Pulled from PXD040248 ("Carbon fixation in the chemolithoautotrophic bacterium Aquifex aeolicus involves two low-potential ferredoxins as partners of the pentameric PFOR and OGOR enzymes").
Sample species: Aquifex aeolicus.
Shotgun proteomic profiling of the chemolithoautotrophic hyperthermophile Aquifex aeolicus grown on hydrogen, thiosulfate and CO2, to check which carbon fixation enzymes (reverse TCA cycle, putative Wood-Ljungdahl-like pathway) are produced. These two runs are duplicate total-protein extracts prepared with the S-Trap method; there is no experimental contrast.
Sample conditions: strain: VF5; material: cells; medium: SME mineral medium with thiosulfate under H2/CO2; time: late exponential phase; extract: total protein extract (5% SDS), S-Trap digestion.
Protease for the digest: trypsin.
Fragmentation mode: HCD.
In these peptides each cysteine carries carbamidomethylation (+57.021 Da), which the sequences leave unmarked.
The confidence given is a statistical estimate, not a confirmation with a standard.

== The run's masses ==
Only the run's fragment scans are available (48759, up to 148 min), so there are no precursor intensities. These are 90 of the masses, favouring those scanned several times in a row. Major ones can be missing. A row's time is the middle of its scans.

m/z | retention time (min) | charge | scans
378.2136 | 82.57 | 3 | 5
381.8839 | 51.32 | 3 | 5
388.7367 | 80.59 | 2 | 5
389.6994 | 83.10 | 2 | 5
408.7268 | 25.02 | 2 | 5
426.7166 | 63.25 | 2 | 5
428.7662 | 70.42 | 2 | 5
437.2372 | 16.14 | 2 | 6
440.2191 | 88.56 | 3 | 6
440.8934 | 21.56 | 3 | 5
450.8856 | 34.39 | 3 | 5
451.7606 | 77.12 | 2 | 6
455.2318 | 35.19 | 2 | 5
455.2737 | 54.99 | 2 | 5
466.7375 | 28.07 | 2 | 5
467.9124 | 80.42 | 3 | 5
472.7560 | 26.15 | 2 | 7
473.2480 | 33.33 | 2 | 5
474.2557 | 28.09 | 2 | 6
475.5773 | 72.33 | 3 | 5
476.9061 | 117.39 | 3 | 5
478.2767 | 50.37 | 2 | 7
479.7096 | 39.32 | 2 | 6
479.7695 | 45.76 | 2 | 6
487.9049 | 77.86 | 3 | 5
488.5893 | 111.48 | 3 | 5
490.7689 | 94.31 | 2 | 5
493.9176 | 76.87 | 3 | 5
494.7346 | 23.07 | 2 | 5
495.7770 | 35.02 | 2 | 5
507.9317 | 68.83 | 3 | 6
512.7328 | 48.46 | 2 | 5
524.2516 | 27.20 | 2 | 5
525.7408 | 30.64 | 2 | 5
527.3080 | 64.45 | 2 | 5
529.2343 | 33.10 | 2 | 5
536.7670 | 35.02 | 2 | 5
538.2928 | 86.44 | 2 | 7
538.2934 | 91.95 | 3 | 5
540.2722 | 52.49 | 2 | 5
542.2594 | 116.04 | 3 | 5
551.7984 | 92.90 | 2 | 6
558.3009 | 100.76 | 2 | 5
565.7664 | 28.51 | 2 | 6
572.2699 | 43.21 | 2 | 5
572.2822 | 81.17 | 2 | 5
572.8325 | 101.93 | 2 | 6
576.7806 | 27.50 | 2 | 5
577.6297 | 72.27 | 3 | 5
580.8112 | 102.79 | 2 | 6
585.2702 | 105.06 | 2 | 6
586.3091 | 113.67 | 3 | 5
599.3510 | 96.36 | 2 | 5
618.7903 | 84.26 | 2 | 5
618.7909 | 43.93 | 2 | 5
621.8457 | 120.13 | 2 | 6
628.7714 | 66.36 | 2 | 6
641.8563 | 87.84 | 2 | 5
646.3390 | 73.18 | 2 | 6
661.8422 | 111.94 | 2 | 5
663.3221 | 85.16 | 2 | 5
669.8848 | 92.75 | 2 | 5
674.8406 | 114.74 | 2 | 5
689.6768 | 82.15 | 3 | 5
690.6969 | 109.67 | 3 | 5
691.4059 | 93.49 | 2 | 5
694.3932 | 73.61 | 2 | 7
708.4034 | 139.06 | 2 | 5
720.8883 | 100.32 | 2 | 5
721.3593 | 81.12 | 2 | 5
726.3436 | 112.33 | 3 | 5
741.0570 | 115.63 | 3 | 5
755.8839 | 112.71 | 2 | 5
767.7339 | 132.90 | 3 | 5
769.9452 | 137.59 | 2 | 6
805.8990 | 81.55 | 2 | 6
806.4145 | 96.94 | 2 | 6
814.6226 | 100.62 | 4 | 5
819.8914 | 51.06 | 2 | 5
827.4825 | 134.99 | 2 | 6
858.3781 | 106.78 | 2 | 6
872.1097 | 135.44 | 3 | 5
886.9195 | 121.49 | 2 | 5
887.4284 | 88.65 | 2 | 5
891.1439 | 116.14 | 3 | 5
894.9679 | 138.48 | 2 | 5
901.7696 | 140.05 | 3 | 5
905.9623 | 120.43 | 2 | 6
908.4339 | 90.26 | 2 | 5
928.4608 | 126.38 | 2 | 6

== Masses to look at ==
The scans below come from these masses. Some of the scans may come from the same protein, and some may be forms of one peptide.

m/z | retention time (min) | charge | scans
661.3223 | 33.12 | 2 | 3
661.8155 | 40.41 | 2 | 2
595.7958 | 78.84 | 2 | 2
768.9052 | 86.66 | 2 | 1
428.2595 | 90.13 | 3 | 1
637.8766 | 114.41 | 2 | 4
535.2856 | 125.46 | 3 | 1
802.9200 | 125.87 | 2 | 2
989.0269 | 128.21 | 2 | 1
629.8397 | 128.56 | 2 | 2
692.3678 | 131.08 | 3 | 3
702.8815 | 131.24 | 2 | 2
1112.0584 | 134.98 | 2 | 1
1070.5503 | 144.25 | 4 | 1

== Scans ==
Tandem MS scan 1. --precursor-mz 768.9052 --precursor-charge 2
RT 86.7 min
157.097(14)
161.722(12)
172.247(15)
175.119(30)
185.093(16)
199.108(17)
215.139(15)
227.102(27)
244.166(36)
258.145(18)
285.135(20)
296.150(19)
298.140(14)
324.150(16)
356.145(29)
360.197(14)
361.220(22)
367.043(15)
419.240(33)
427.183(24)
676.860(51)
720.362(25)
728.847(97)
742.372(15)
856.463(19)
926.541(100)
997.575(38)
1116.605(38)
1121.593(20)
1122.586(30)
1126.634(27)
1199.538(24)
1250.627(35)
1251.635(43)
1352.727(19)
Matches:
- PSPEEAPSNLAIVGR, fairly confident
Fragment matches:
- 157.097: a(2)
- 175.119: y(1)
- 185.093: b(2)
- 298.140: int. EAP
- 356.145: int. PEE
- 427.183: int. PEEA
- 676.860: y(13)^2
- 926.541: y(9)
- 997.575: y(10)
- 1126.634: y(11)
- 1352.727: y(13)

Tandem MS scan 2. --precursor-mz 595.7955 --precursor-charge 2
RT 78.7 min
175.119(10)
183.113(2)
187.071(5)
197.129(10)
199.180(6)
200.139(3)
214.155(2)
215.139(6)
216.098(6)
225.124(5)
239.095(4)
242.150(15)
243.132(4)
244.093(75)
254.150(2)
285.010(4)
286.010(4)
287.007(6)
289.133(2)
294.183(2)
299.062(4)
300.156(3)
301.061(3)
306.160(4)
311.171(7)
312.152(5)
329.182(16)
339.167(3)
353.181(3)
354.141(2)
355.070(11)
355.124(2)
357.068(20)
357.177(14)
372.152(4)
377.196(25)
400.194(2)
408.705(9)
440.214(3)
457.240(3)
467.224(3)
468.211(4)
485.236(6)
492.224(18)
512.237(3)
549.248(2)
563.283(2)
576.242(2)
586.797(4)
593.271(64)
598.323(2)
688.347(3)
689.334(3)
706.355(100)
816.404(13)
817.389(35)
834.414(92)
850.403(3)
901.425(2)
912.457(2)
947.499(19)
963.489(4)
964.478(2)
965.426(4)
Matches:
- GGEIQLTDAMR, confident
Fragment matches:
- 175.119: y(1)
- 187.071: int. GE
- 197.129: int. LT-H2O
- 214.155: int. IQ-CO
- 215.139: int. LT
- 216.098: a(3)
- 225.124: int. EI-H2O
- 242.150: int. IQ
- 243.132: int. EI
- 244.093: b(3)
- 289.133: y(2)-NH3
- 300.156: int. GEI
- 306.160: y(2)
- 329.182: a(4)
- 339.167: b(4)-H2O
- 357.177: b(4)
- 377.196: y(3)
- 408.705: y(7)-H2O^2
- 457.240: a(5)
- 467.224: b(5)-H2O
- 468.211: b(5)-NH3
- 485.236: b(5)
- 492.224: y(4)
- 576.242: y(5)-NH3
- 593.271: y(5)
- 598.323: b(6)
- 688.347: y(6)-H2O
- 689.334: y(6)-NH3
- 706.355: y(6)
- 816.404: y(7)-H2O
- 817.389: y(7)-NH3
- 834.414: y(7)
- 947.499: y(8)

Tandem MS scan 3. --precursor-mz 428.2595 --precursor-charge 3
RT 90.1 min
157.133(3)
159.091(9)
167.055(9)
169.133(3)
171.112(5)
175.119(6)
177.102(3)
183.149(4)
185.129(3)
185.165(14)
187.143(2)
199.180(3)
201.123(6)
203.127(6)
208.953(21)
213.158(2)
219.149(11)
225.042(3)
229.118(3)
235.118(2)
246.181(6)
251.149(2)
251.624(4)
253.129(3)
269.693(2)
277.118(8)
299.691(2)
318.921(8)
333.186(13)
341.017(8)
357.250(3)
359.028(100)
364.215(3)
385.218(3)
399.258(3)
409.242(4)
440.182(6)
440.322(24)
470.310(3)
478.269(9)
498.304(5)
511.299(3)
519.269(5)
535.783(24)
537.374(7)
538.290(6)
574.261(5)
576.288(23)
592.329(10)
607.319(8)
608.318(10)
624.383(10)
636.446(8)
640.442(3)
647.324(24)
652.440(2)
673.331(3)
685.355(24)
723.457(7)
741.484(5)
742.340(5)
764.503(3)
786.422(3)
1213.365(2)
Matches:
- KVVLPVAGWGTR, confident
Fragment matches:
- 159.091: W immonium
- 175.119: y(1)
- 251.624: y(4)-NH3^2
- 333.186: y(3)
- 440.322: b(4)
- 519.269: y(4)
- 537.374: b(5)
- 576.288: y(5)
- 636.446: b(6)
- 647.324: y(6)
- 764.503: b(8)

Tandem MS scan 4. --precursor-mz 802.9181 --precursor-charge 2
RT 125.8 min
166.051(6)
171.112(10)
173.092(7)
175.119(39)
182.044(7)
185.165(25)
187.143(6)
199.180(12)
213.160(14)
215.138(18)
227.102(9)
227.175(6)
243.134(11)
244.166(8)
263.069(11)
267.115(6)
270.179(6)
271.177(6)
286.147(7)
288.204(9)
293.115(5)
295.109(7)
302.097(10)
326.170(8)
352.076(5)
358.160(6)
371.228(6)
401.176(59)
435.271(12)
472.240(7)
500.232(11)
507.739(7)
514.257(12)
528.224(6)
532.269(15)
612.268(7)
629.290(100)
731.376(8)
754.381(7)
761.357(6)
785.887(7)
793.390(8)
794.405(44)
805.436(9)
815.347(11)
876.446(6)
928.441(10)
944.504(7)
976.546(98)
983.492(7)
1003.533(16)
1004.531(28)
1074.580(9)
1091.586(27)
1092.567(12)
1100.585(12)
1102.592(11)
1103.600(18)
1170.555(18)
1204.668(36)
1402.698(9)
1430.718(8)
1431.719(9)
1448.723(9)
Matches:
- REDIN[Deamidated]GELIEFIR, confident
Fragment matches:
- 175.119: y(1)
- 199.180: int. LI-CO
- 215.138: int. EL-CO
- 227.175: int. LI
- 243.134: int. EL
- 271.177: y(2)-NH3
- 286.147: b(2)
- 288.204: y(2)
- 302.097: int. N[Deamidated]GE
- 358.160: int. EDI
- 401.176: b(3)
- 435.271: y(3)
- 514.257: b(4)
- 612.268: b(5)-NH3
- 629.290: b(5)
- 794.405: precursor-NH3^2
- 815.347: b(7)
- 928.441: b(8)
- 976.546: y(8)
- 1091.586: y(9)
- 1170.555: b(10)
- 1204.668: y(10)
- 1430.718: b(12)
- 1431.719: y(12)-NH3
- 1448.723: y(12)

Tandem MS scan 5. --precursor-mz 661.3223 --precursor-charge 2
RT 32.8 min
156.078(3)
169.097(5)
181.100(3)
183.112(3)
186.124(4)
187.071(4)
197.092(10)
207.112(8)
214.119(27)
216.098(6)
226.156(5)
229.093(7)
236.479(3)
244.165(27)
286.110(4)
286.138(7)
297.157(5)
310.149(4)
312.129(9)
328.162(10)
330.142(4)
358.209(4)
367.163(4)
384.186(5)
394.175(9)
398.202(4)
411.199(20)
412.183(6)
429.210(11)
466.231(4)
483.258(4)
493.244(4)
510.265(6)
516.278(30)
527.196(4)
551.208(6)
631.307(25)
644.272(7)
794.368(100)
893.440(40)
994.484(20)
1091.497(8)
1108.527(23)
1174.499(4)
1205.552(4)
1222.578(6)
Matches:
- VNNTVYDTGNPK, confident
Fragment matches:
- 186.124: a(2)
- 197.092: b(2)-NH3
- 214.119: b(2)
- 216.098: int. NT
- 226.156: y(2)-H2O
- 229.093: int. NN
- 244.165: y(2)
- 310.149: b(3)-H2O
- 312.129: int. NNT-H2O
- 328.162: b(3)
- 330.142: int. NNT
- 358.209: y(3)
- 398.202: y(4)-NH3
- 411.199: b(4)-H2O
- 412.183: b(4)-NH3
- 429.210: b(4)
- 510.265: b(5)-H2O
- 516.278: y(5)
- 631.307: y(6)
- 794.368: y(7)
- 893.440: y(8)
- 994.484: y(9)
- 1091.497: y(10)-NH3
- 1108.527: y(10)
- 1205.552: y(11)-NH3
- 1222.578: y(11)

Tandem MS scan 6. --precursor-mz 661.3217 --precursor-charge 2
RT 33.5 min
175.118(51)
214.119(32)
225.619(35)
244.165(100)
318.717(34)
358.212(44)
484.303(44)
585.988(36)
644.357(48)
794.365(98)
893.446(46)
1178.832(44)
The same precursor as scan 5. The peaks in common include that scan's b(2), y(2), y(3), y(7) and y(8).
Matches:
- VNNTVYDTGNPK, fairly confident
Fragment matches:
- 214.119: b(2)
- 244.165: y(2)
- 358.212: y(3)
- 794.365: y(7)
- 893.446: y(8)

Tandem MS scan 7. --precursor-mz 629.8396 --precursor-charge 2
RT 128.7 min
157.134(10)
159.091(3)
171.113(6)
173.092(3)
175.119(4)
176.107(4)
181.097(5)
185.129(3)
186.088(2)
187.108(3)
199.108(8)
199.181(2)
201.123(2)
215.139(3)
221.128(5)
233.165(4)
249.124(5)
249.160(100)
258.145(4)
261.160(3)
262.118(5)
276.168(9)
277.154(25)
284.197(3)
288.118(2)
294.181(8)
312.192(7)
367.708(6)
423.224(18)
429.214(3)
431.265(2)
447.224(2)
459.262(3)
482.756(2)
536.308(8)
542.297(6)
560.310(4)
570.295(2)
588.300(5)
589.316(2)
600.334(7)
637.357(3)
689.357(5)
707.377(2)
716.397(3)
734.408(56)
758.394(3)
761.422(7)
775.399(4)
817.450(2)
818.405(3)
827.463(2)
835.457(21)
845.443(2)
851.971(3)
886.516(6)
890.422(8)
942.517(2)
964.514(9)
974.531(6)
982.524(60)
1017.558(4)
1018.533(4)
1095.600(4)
Matches:
- YIFTPTIFEK, confident
Fragment matches:
- 171.113: int. TP-CO
- 181.097: int. TP-H2O
- 199.108: int. TP
- 215.139: int. TI
- 221.128: int. FT-CO
- 233.165: int. IF-CO
- 249.124: int. FT
- 249.160: a(2)
- 258.145: y(2)-H2O
- 261.160: int. IF
- 277.154: b(2)
- 294.181: int. PTI-H2O
- 312.192: int. PTI
- 367.708: y(6)^2
- 423.224: y(3)
- 447.224: int. FTPT
- 459.262: int. IFTP
- 482.756: y(8)-H2O^2
- 536.308: y(4)
- 588.300: int. PTIFE
- 637.357: y(5)
- 716.397: y(6)-H2O
- 734.408: y(6)
- 817.450: y(7)-H2O
- 835.457: y(7)
- 964.514: y(8)-H2O
- 982.524: y(8)
- 1095.600: y(9)

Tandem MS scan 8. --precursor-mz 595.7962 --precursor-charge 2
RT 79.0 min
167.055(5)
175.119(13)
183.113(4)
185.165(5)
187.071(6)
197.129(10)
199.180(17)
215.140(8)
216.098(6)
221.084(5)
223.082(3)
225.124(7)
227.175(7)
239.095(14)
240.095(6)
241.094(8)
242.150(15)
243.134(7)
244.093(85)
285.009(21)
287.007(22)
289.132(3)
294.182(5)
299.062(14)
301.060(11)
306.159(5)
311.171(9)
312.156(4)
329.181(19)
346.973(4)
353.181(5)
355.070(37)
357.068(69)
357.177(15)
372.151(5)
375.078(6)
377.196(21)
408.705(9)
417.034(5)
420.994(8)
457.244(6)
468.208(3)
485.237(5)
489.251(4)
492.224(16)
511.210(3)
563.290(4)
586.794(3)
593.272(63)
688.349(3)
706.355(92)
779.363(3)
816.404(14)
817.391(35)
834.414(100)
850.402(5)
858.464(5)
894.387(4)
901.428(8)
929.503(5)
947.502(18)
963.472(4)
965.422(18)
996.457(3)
The same precursor as scan 2 and at about the same time. Shared peaks include that scan's y(1), y(2), y(3), y(4), y(5), y(6), y(7) and y(8).
Matches:
- GGEIQLTDAMR, confident
Fragment matches:
- 175.119: y(1)
- 187.071: int. GE
- 197.129: int. LT-H2O
- 215.140: int. LT
- 216.098: a(3)
- 225.124: int. EI-H2O
- 242.150: int. IQ
- 243.134: int. EI
- 244.093: b(3)
- 289.132: y(2)-NH3
- 306.159: y(2)
- 329.181: a(4)
- 357.177: b(4)
- 377.196: y(3)
- 408.705: y(7)-H2O^2
- 457.244: a(5)
- 468.208: b(5)-NH3
- 485.237: b(5)
- 492.224: y(4)
- 586.794: precursor-H2O^2
- 593.272: y(5)
- 688.349: y(6)-H2O
- 706.355: y(6)
- 816.404: y(7)-H2O
- 817.391: y(7)-NH3
- 834.414: y(7)
- 947.502: y(8)

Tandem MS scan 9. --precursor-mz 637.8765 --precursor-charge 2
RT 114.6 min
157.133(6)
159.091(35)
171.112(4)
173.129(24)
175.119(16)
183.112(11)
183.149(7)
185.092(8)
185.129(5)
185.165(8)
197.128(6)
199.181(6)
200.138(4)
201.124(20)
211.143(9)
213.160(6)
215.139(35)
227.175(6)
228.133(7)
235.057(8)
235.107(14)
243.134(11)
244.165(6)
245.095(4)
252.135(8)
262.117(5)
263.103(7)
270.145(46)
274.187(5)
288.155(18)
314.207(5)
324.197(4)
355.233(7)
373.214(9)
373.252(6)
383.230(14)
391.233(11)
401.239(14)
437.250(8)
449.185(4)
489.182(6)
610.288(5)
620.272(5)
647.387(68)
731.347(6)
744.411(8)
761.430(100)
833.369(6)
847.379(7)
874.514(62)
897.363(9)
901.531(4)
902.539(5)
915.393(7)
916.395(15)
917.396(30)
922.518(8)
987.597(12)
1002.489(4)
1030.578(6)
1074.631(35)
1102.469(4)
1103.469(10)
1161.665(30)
Matches:
- ISSLINPIYVR, confident
Fragment matches:
- 173.129: a(2)
- 175.119: y(1)
- 183.112: b(2)-H2O
- 183.149: int. PI-CO
- 199.181: int. LI-CO
- 200.138: int. IN-CO
- 201.124: b(2)
- 211.143: int. PI
- 227.175: int. LI
- 228.133: int. IN
- 270.145: b(3)-H2O
- 274.187: y(2)
- 288.155: b(3)
- 314.207: int. SLI
- 324.197: y(5)^2
- 383.230: b(4)-H2O
- 401.239: b(4)
- 437.250: y(3)
- 647.387: y(5)
- 744.411: y(6)-NH3
- 761.430: y(6)
- 874.514: y(7)
- 987.597: y(8)
- 1074.631: y(9)
- 1161.665: y(10)

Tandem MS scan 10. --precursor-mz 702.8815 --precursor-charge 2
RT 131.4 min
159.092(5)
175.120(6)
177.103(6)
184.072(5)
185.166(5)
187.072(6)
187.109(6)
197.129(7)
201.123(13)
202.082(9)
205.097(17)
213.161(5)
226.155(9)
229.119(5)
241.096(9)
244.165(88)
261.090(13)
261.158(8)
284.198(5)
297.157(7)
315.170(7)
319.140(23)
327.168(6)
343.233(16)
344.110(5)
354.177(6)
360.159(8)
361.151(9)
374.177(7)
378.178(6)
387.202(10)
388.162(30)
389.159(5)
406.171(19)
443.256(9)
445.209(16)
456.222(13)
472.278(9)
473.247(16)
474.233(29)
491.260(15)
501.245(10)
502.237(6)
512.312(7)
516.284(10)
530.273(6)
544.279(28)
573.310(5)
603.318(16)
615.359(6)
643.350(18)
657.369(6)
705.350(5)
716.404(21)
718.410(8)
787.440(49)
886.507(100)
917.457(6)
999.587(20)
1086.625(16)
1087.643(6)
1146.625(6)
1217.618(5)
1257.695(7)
Matches:
- FGNSIVALMEVPK, confident
Fragment matches:
- 177.103: a(2)
- 184.072: int. NS-H2O
- 185.166: int. IV-CO
- 197.129: int. VP
- 201.123: int. SI
- 202.082: int. NS
- 205.097: b(2)
- 213.161: int. IV
- 226.155: y(2)-H2O
- 229.119: int. EV
- 244.165: y(2)
- 261.090: int. ME
- 284.198: int. IVA
- 319.140: b(3)
- 343.233: y(3)
- 360.159: int. MEV
- 374.177: int. LME
- 378.178: a(4)
- 388.162: b(4)-H2O
- 406.171: b(4)
- 445.209: int. ALME
- 472.278: y(4)
- 501.245: b(5)-H2O
- 502.237: b(5)-NH3
- 603.318: y(5)
- 716.404: y(6)
- 787.440: y(7)
- 886.507: y(8)
- 999.587: y(9)
- 1086.625: y(10)
- 1257.695: y(12)

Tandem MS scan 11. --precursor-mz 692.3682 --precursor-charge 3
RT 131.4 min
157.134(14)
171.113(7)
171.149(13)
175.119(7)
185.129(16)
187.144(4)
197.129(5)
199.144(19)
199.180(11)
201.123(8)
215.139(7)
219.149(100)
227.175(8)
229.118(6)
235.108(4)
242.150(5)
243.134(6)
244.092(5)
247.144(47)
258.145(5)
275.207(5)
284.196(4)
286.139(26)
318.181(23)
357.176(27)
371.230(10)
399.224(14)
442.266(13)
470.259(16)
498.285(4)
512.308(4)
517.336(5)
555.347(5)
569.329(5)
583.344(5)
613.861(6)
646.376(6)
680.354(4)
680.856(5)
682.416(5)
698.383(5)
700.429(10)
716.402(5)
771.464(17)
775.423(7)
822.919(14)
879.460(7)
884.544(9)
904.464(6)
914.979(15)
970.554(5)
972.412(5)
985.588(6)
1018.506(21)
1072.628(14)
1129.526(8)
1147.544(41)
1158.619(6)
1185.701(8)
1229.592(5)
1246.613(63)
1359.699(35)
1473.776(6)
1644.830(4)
Matches:
- FVALGDIIVENEEEELKK, confident
Fragment matches:
- 157.134: int. AL-CO
- 171.113: int. VA
- 185.129: int. AL
- 199.180: int. II-CO
- 201.123: int. DI-CO
- 215.139: int. EL-CO
- 219.149: a(2)
- 227.175: int. II
- 229.118: int. DI
- 242.150: int. ALG
- 243.134: int. EL
- 244.092: int. EN
- 247.144: b(2)
- 275.207: y(2)
- 284.196: int. VAL
- 286.139: int. LGD
- 318.181: b(3)
- 357.176: int. ALGD
- 371.230: int. ELK
- 399.224: int. LGDI
- 517.336: y(4)
- 646.376: y(5)
- 680.354: y(11)^2
- 680.856: y(11)^2 isotope
- 698.383: b(7)-H2O
- 716.402: b(7)
- 775.423: y(6)
- 822.919: y(14)^2
- 879.460: y(15)^2
- 904.464: y(7)
- 914.979: y(16)^2
- 1018.506: y(8)
- 1129.526: y(9)-H2O
- 1147.544: y(9)
- 1229.592: y(10)-NH3
- 1246.613: y(10)
- 1359.699: y(11)
- 1644.830: y(14)

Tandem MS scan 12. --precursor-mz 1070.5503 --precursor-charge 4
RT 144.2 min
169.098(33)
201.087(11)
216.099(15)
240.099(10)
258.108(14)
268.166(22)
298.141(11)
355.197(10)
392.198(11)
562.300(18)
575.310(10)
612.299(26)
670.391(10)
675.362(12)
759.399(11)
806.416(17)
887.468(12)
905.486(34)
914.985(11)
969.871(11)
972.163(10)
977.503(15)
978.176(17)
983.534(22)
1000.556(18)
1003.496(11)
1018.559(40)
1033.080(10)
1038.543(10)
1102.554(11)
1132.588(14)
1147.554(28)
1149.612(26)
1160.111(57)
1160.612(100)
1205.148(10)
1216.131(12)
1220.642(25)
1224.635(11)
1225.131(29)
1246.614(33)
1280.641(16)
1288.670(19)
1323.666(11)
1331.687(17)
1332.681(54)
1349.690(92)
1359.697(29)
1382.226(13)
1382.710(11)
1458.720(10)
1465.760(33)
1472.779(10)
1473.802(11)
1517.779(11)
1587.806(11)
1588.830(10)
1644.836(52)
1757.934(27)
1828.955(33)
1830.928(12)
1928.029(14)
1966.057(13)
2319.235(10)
Compared with scan 11, the neutral mass is about 2204.09 Da heavier. Shared peaks include scan 11's y(9), y(10), y(11), y(14) and y(16)^2.
Matches:
- EQLGLGHAVLMAEPAVSQEPFFVALGDIIVENEEEELKK, confident
Fragment matches:
- 169.098: int. PA
- 201.087: int. AE
- 216.099: int. SQ
- 240.099: b(2)-H2O
- 258.108: b(2)
- 268.166: int. PAV
- 298.141: int. AEP
- 355.197: int. PAVS
- 392.198: int. PFF
- 562.300: int. PFFVA
- 575.310: b(11)^2
- 612.299: int. PAVSQE
- 759.399: b(15)^2
- 806.416: b(8)
- 887.468: b(9)-H2O
- 905.486: b(9)
- 914.985: y(16)^2
- 977.503: y(26)^3
- 1000.556: b(10)-H2O
- 1018.559: b(10)
- 1132.588: b(11)-NH3
- 1147.554: y(9)
- 1149.612: b(11)
- 1160.111: y(20)^2
- 1160.612: y(20)^2 isotope
- 1216.131: y(21)-NH3^2
- 1220.642: b(12)
- 1224.635: y(21)^2
- 1225.131: y(21)^2 isotope
- 1246.614: y(10)
- 1288.670: y(22)^2
- 1323.666: y(23)-NH3^2
- 1331.687: b(13)-H2O
- 1332.681: b(13)-NH3
- 1349.690: b(13)
- 1359.697: y(11)
- 1465.760: y(26)^2
- 1472.779: y(12)
- 1517.779: b(15)
- 1587.806: y(13)
- 1644.836: y(14)
- 1757.934: y(15)
- 1828.955: y(16)
- 1928.029: y(17)
- 2319.235: y(20)

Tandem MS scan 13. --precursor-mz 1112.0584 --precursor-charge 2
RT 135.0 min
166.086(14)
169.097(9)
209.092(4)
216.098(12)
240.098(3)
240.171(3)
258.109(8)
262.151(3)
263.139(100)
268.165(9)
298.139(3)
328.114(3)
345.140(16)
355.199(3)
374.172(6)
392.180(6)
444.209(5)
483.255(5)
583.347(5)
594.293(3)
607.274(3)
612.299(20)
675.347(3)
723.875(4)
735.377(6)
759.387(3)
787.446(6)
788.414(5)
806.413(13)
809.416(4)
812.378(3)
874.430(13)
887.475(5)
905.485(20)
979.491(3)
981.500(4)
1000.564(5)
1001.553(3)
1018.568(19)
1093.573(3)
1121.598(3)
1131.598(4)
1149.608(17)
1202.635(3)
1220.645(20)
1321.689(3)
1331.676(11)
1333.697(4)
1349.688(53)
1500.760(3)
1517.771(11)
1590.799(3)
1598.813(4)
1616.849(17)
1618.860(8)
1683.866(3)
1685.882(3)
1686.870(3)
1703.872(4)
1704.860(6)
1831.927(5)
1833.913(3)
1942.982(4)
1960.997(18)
Compared with scan 12, the neutral mass is about 2056.07 Da lighter. Recurring here: scan 12's b(8), b(9), b(10), b(11), b(12), b(13), b(15) and b(15)^2.
Matches:
- EQLGLGHAVLMAEPAVSQEPF, confident
Fragment matches:
- 166.086: y(1)
- 169.097: int. PA
- 216.098: int. SQ
- 240.098: b(2)-H2O
- 258.109: b(2)
- 263.139: y(2)
- 268.165: int. PAV
- 298.139: int. AEP
- 345.140: int. SQE
- 355.199: int. PAVS
- 374.172: y(3)-H2O
- 392.180: y(3)
- 444.209: int. VSQE
- 483.255: int. PAVSQ
- 607.274: y(5)
- 612.299: int. PAVSQE
- 675.347: b(13)^2
- 723.875: b(14)^2
- 735.377: b(7)
- 759.387: b(15)^2
- 788.414: b(8)-H2O
- 806.413: b(8)
- 874.430: y(8)
- 887.475: b(9)-H2O
- 905.485: b(9)
- 1000.564: b(10)-H2O
- 1001.553: b(10)-NH3
- 1018.568: b(10)
- 1131.598: b(11)-H2O
- 1149.608: b(11)
- 1202.635: b(12)-H2O
- 1220.645: b(12)
- 1321.689: a(13)
- 1331.676: b(13)-H2O
- 1349.688: b(13)
- 1500.760: b(15)-NH3
- 1517.771: b(15)
- 1616.849: b(16)
- 1685.882: b(17)-H2O
- 1686.870: b(17)-NH3
- 1703.872: b(17)
- 1831.927: b(18)
- 1942.982: b(19)-H2O
- 1960.997: b(19)

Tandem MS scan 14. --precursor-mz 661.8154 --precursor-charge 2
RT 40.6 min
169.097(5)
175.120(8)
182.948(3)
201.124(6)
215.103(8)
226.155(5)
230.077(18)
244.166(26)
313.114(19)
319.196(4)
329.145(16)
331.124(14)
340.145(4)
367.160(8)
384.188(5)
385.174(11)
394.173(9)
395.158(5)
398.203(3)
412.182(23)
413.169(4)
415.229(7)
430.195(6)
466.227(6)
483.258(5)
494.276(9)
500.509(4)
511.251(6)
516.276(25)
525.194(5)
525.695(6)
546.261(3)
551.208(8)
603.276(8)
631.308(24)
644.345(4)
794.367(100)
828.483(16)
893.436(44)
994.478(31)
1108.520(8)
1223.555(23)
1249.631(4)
Compared with scan 5, the neutral mass is about 0.99 Da heavier. The peaks in common include scan 5's y(2), y(5), y(6), y(7), y(8), y(9) and y(10). Shifted by that mass: that scan's b(2) to 215.103, b(3) to 329.145, b(4) to 430.195, y(11) to 1223.555.
Matches:
- VN[Deamidated]NTVYDTGNPK, confident
Fragment matches:
- 201.124: int. TV
- 215.103: b(2)
- 226.155: y(2)-H2O
- 230.077: int. N[Deamidated]N
- 244.166: y(2)
- 313.114: int. N[Deamidated]NT-H2O
- 329.145: b(3)
- 331.124: int. N[Deamidated]NT
- 398.203: y(4)-NH3
- 412.182: b(4)-H2O
- 413.169: b(4)-NH3
- 415.229: y(4)
- 430.195: b(4)
- 511.251: b(5)-H2O
- 516.276: y(5)
- 603.276: y(11)-H2O^2
- 631.308: y(6)
- 794.367: y(7)
- 893.436: y(8)
- 994.478: y(9)
- 1108.520: y(10)
- 1223.555: y(11)

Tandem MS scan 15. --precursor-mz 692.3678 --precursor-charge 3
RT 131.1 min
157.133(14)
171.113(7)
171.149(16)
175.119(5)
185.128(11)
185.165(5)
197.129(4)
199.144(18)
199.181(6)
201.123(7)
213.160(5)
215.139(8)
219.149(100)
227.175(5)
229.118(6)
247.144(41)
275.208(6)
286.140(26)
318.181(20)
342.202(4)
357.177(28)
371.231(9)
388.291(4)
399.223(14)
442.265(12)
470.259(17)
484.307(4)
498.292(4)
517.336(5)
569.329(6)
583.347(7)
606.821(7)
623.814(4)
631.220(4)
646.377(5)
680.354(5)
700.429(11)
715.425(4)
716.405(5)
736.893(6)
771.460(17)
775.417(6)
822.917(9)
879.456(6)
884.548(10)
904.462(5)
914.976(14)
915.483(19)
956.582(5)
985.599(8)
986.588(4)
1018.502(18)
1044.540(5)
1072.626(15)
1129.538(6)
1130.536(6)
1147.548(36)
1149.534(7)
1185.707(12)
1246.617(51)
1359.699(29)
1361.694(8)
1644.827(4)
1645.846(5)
Same precursor as scan 11 and at about the same time. The peaks in common include scan 11's y(9), y(10), y(11), y(11)^2, y(14), y(14)^2, y(15)^2 and y(16)^2.
Matches:
- FVALGDIIVENEEEELKK, confident
Fragment matches:
- 157.133: int. AL-CO
- 171.113: int. VA
- 185.128: int. AL
- 185.165: int. IV-CO
- 199.181: int. II-CO
- 201.123: int. DI-CO
- 213.160: int. IV
- 219.149: a(2)
- 227.175: int. II
- 229.118: int. DI
- 247.144: b(2)
- 275.208: y(2)
- 286.140: int. LGD
- 318.181: b(3)
- 342.202: int. DII
- 357.177: int. ALGD
- 371.231: int. ELK
- 388.291: y(3)
- 399.223: int. LGDI
- 517.336: y(4)
- 623.814: y(10)^2
- 646.377: y(5)
- 680.354: y(11)^2
- 716.405: b(7)
- 736.893: y(12)^2
- 775.417: y(6)
- 822.917: y(14)^2
- 879.456: y(15)^2
- 904.462: y(7)
- 914.976: y(16)^2
- 915.483: y(16)^2 isotope
- 1018.502: y(8)
- 1129.538: y(9)-H2O
- 1130.536: y(9)-NH3
- 1147.548: y(9)
- 1246.617: y(10)
- 1359.699: y(11)
- 1644.827: y(14)

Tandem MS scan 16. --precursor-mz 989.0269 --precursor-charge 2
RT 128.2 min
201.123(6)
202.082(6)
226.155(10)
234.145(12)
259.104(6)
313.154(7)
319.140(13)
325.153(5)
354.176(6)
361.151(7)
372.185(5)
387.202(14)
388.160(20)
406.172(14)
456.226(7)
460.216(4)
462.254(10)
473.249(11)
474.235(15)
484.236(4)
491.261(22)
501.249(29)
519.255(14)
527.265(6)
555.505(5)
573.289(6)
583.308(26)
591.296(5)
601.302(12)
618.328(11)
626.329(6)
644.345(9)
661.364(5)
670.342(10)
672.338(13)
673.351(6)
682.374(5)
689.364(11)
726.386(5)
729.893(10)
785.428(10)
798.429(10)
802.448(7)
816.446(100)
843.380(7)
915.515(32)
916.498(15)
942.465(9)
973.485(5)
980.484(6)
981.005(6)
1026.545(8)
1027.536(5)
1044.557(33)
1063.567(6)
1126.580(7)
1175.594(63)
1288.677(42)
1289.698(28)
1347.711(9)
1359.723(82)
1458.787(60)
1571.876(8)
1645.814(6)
Against scan 10, this peptide measures about 572.29 Da heavier. Recurring here: that scan's b(3) and b(4). Shifted by that mass: that scan's y(2) to 816.446 (y(7) here), y(3) to 915.515 (y(8) here), y(4) to 1044.557 (y(9) here), y(5) to 1175.594 (y(10) here), y(6) to 1288.677 (y(11) here).
Matches:
- FGNSIVALMEVPKEEVSK, fairly confident
Fragment matches:
- 201.123: int. SI
- 202.082: int. NS
- 226.155: int. PK
- 234.145: y(2)
- 259.104: int. GNS
- 319.140: b(3)
- 372.185: int. GNSI
- 388.160: b(4)-H2O
- 406.172: b(4)
- 462.254: y(4)
- 491.261: a(5)
- 501.249: b(5)-H2O
- 519.255: b(5)
- 573.289: y(5)-H2O
- 583.308: int. PKEEV
- 591.296: y(5)
- 601.302: b(6)-NH3
- 618.328: b(6)
- 661.364: a(7)
- 670.342: int. PKEEVS
- 672.338: b(7)-NH3
- 689.364: b(7)
- 729.893: y(13)^2
- 785.428: b(8)-NH3
- 798.429: y(7)-H2O
- 802.448: b(8)
- 816.446: y(7)
- 915.515: y(8)
- 1026.545: y(9)-H2O
- 1027.536: y(9)-NH3
- 1044.557: y(9)
- 1175.594: y(10)
- 1288.677: y(11)
- 1359.723: y(12)
- 1458.787: y(13)
- 1571.876: y(14)

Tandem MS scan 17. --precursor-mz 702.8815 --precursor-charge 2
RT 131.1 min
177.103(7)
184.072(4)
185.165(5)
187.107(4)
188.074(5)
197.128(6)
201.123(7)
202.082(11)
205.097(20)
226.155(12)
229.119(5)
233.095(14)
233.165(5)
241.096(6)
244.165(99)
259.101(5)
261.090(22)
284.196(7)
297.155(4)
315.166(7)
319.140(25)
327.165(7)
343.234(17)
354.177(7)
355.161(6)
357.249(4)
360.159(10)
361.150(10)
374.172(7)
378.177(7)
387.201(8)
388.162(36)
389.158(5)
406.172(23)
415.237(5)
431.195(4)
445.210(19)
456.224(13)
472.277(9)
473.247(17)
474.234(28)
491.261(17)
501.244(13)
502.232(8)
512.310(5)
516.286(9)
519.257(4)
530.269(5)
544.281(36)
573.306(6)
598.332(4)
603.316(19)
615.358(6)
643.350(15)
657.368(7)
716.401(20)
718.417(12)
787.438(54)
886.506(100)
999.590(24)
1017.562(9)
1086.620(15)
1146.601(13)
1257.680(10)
The same precursor as scan 10 and at about the same time. Recurring here: scan 10's y(4), y(5), y(6), y(7), y(8), y(9), y(10) and y(12).
Matches:
- FGNSIVALMEVPK, confident
Fragment matches:
- 177.103: a(2)
- 184.072: int. NS-H2O
- 197.128: int. VP
- 201.123: int. SI
- 202.082: int. NS
- 205.097: b(2)
- 226.155: y(2)-H2O
- 229.119: int. EV
- 233.095: int. ME-CO
- 244.165: y(2)
- 259.101: int. GNS
- 261.090: int. ME
- 284.196: int. IVA
- 297.155: int. NSI-H2O
- 315.166: int. NSI
- 319.140: b(3)
- 343.234: y(3)
- 360.159: int. MEV
- 374.172: int. LME
- 378.177: a(4)
- 388.162: b(4)-H2O
- 406.172: b(4)
- 415.237: int. VALM
- 445.210: int. ALME
- 472.277: y(4)
- 491.261: a(5)
- 501.244: b(5)-H2O
- 502.232: b(5)-NH3
- 519.257: b(5)
- 603.316: y(5)
- 716.401: y(6)
- 787.438: y(7)
- 886.506: y(8)
- 999.590: y(9)
- 1086.620: y(10)
- 1257.680: y(12)

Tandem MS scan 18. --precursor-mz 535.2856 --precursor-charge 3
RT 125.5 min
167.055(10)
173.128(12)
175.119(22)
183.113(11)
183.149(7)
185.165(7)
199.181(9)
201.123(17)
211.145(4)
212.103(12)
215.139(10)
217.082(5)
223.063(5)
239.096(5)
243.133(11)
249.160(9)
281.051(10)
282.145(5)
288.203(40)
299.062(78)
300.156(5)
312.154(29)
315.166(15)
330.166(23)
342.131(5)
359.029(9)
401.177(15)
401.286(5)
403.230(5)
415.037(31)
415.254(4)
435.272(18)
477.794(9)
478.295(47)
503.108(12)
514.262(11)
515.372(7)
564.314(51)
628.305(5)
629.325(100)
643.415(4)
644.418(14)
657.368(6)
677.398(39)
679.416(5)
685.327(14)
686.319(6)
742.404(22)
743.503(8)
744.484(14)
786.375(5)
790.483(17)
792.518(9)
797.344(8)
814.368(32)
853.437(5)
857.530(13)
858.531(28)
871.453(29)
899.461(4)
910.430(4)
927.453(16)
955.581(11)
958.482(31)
Compared with scan 4, the neutral mass is about 0.99 Da lighter. Shared peaks include that scan's b(3), b(4), y(1), y(2) and y(3). Shifted by that mass: scan 4's b(5) to 628.305, b(7) to 814.368, b(8) to 927.453.
Matches:
- REDINGELIEFIR, confident
Fragment matches:
- 175.119: y(1)
- 282.145: int. GEL-H2O
- 288.203: y(2)
- 300.156: int. GEL
- 401.177: b(3)
- 435.272: y(3)
- 514.262: b(4)
- 564.314: y(4)
- 628.305: b(5)
- 677.398: y(5)
- 685.327: b(6)
- 786.375: a(7)
- 790.483: y(6)
- 797.344: b(7)-NH3
- 814.368: b(7)
- 899.461: a(8)
- 910.430: b(8)-NH3
- 927.453: b(8)

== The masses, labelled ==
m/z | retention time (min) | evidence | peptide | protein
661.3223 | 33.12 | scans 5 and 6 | VNNTVYDTGNPK | galF
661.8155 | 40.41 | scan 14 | VN[Deamidated]NTVYDTGNPK | galF
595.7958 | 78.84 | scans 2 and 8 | GGEIQLTDAMR | galF
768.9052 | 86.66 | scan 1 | PSPEEAPSNLAIVGR | galF
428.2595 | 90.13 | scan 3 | KVVLPVAGWGTR | galF
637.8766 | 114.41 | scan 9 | ISSLINPIYVR | galF
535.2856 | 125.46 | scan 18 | REDINGELIEFIR | galF
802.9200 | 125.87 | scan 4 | REDIN[Deamidated]GELIEFIR | galF
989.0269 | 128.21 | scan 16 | FGNSIVALMEVPKEEVSK | galF
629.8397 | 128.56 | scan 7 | YIFTPTIFEK | galF
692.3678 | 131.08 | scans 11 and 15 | FVALGDIIVENEEEELKK | galF
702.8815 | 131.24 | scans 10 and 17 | FGNSIVALMEVPK | galF
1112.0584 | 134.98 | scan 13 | EQLGLGHAVLMAEPAVSQEPF | galF
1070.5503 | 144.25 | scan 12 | EQLGLGHAVLMAEPAVSQEPFFVALGDIIVENEEEELKK | galF

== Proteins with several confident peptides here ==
- Scans 1, 2, 3, 4, 5, 6, 7, 8, 9, 10, 11, 12, 13, 14, 15, 16, 17 and 18: 12 peptides of UTP--glucose-1-phosphate uridylyltransferase (galF, O67602). These scans cover residues 6-17, 93-103, 106-144, 152-169, 192-216, 225-235, 248-259 and 272-284 of its 297 residues.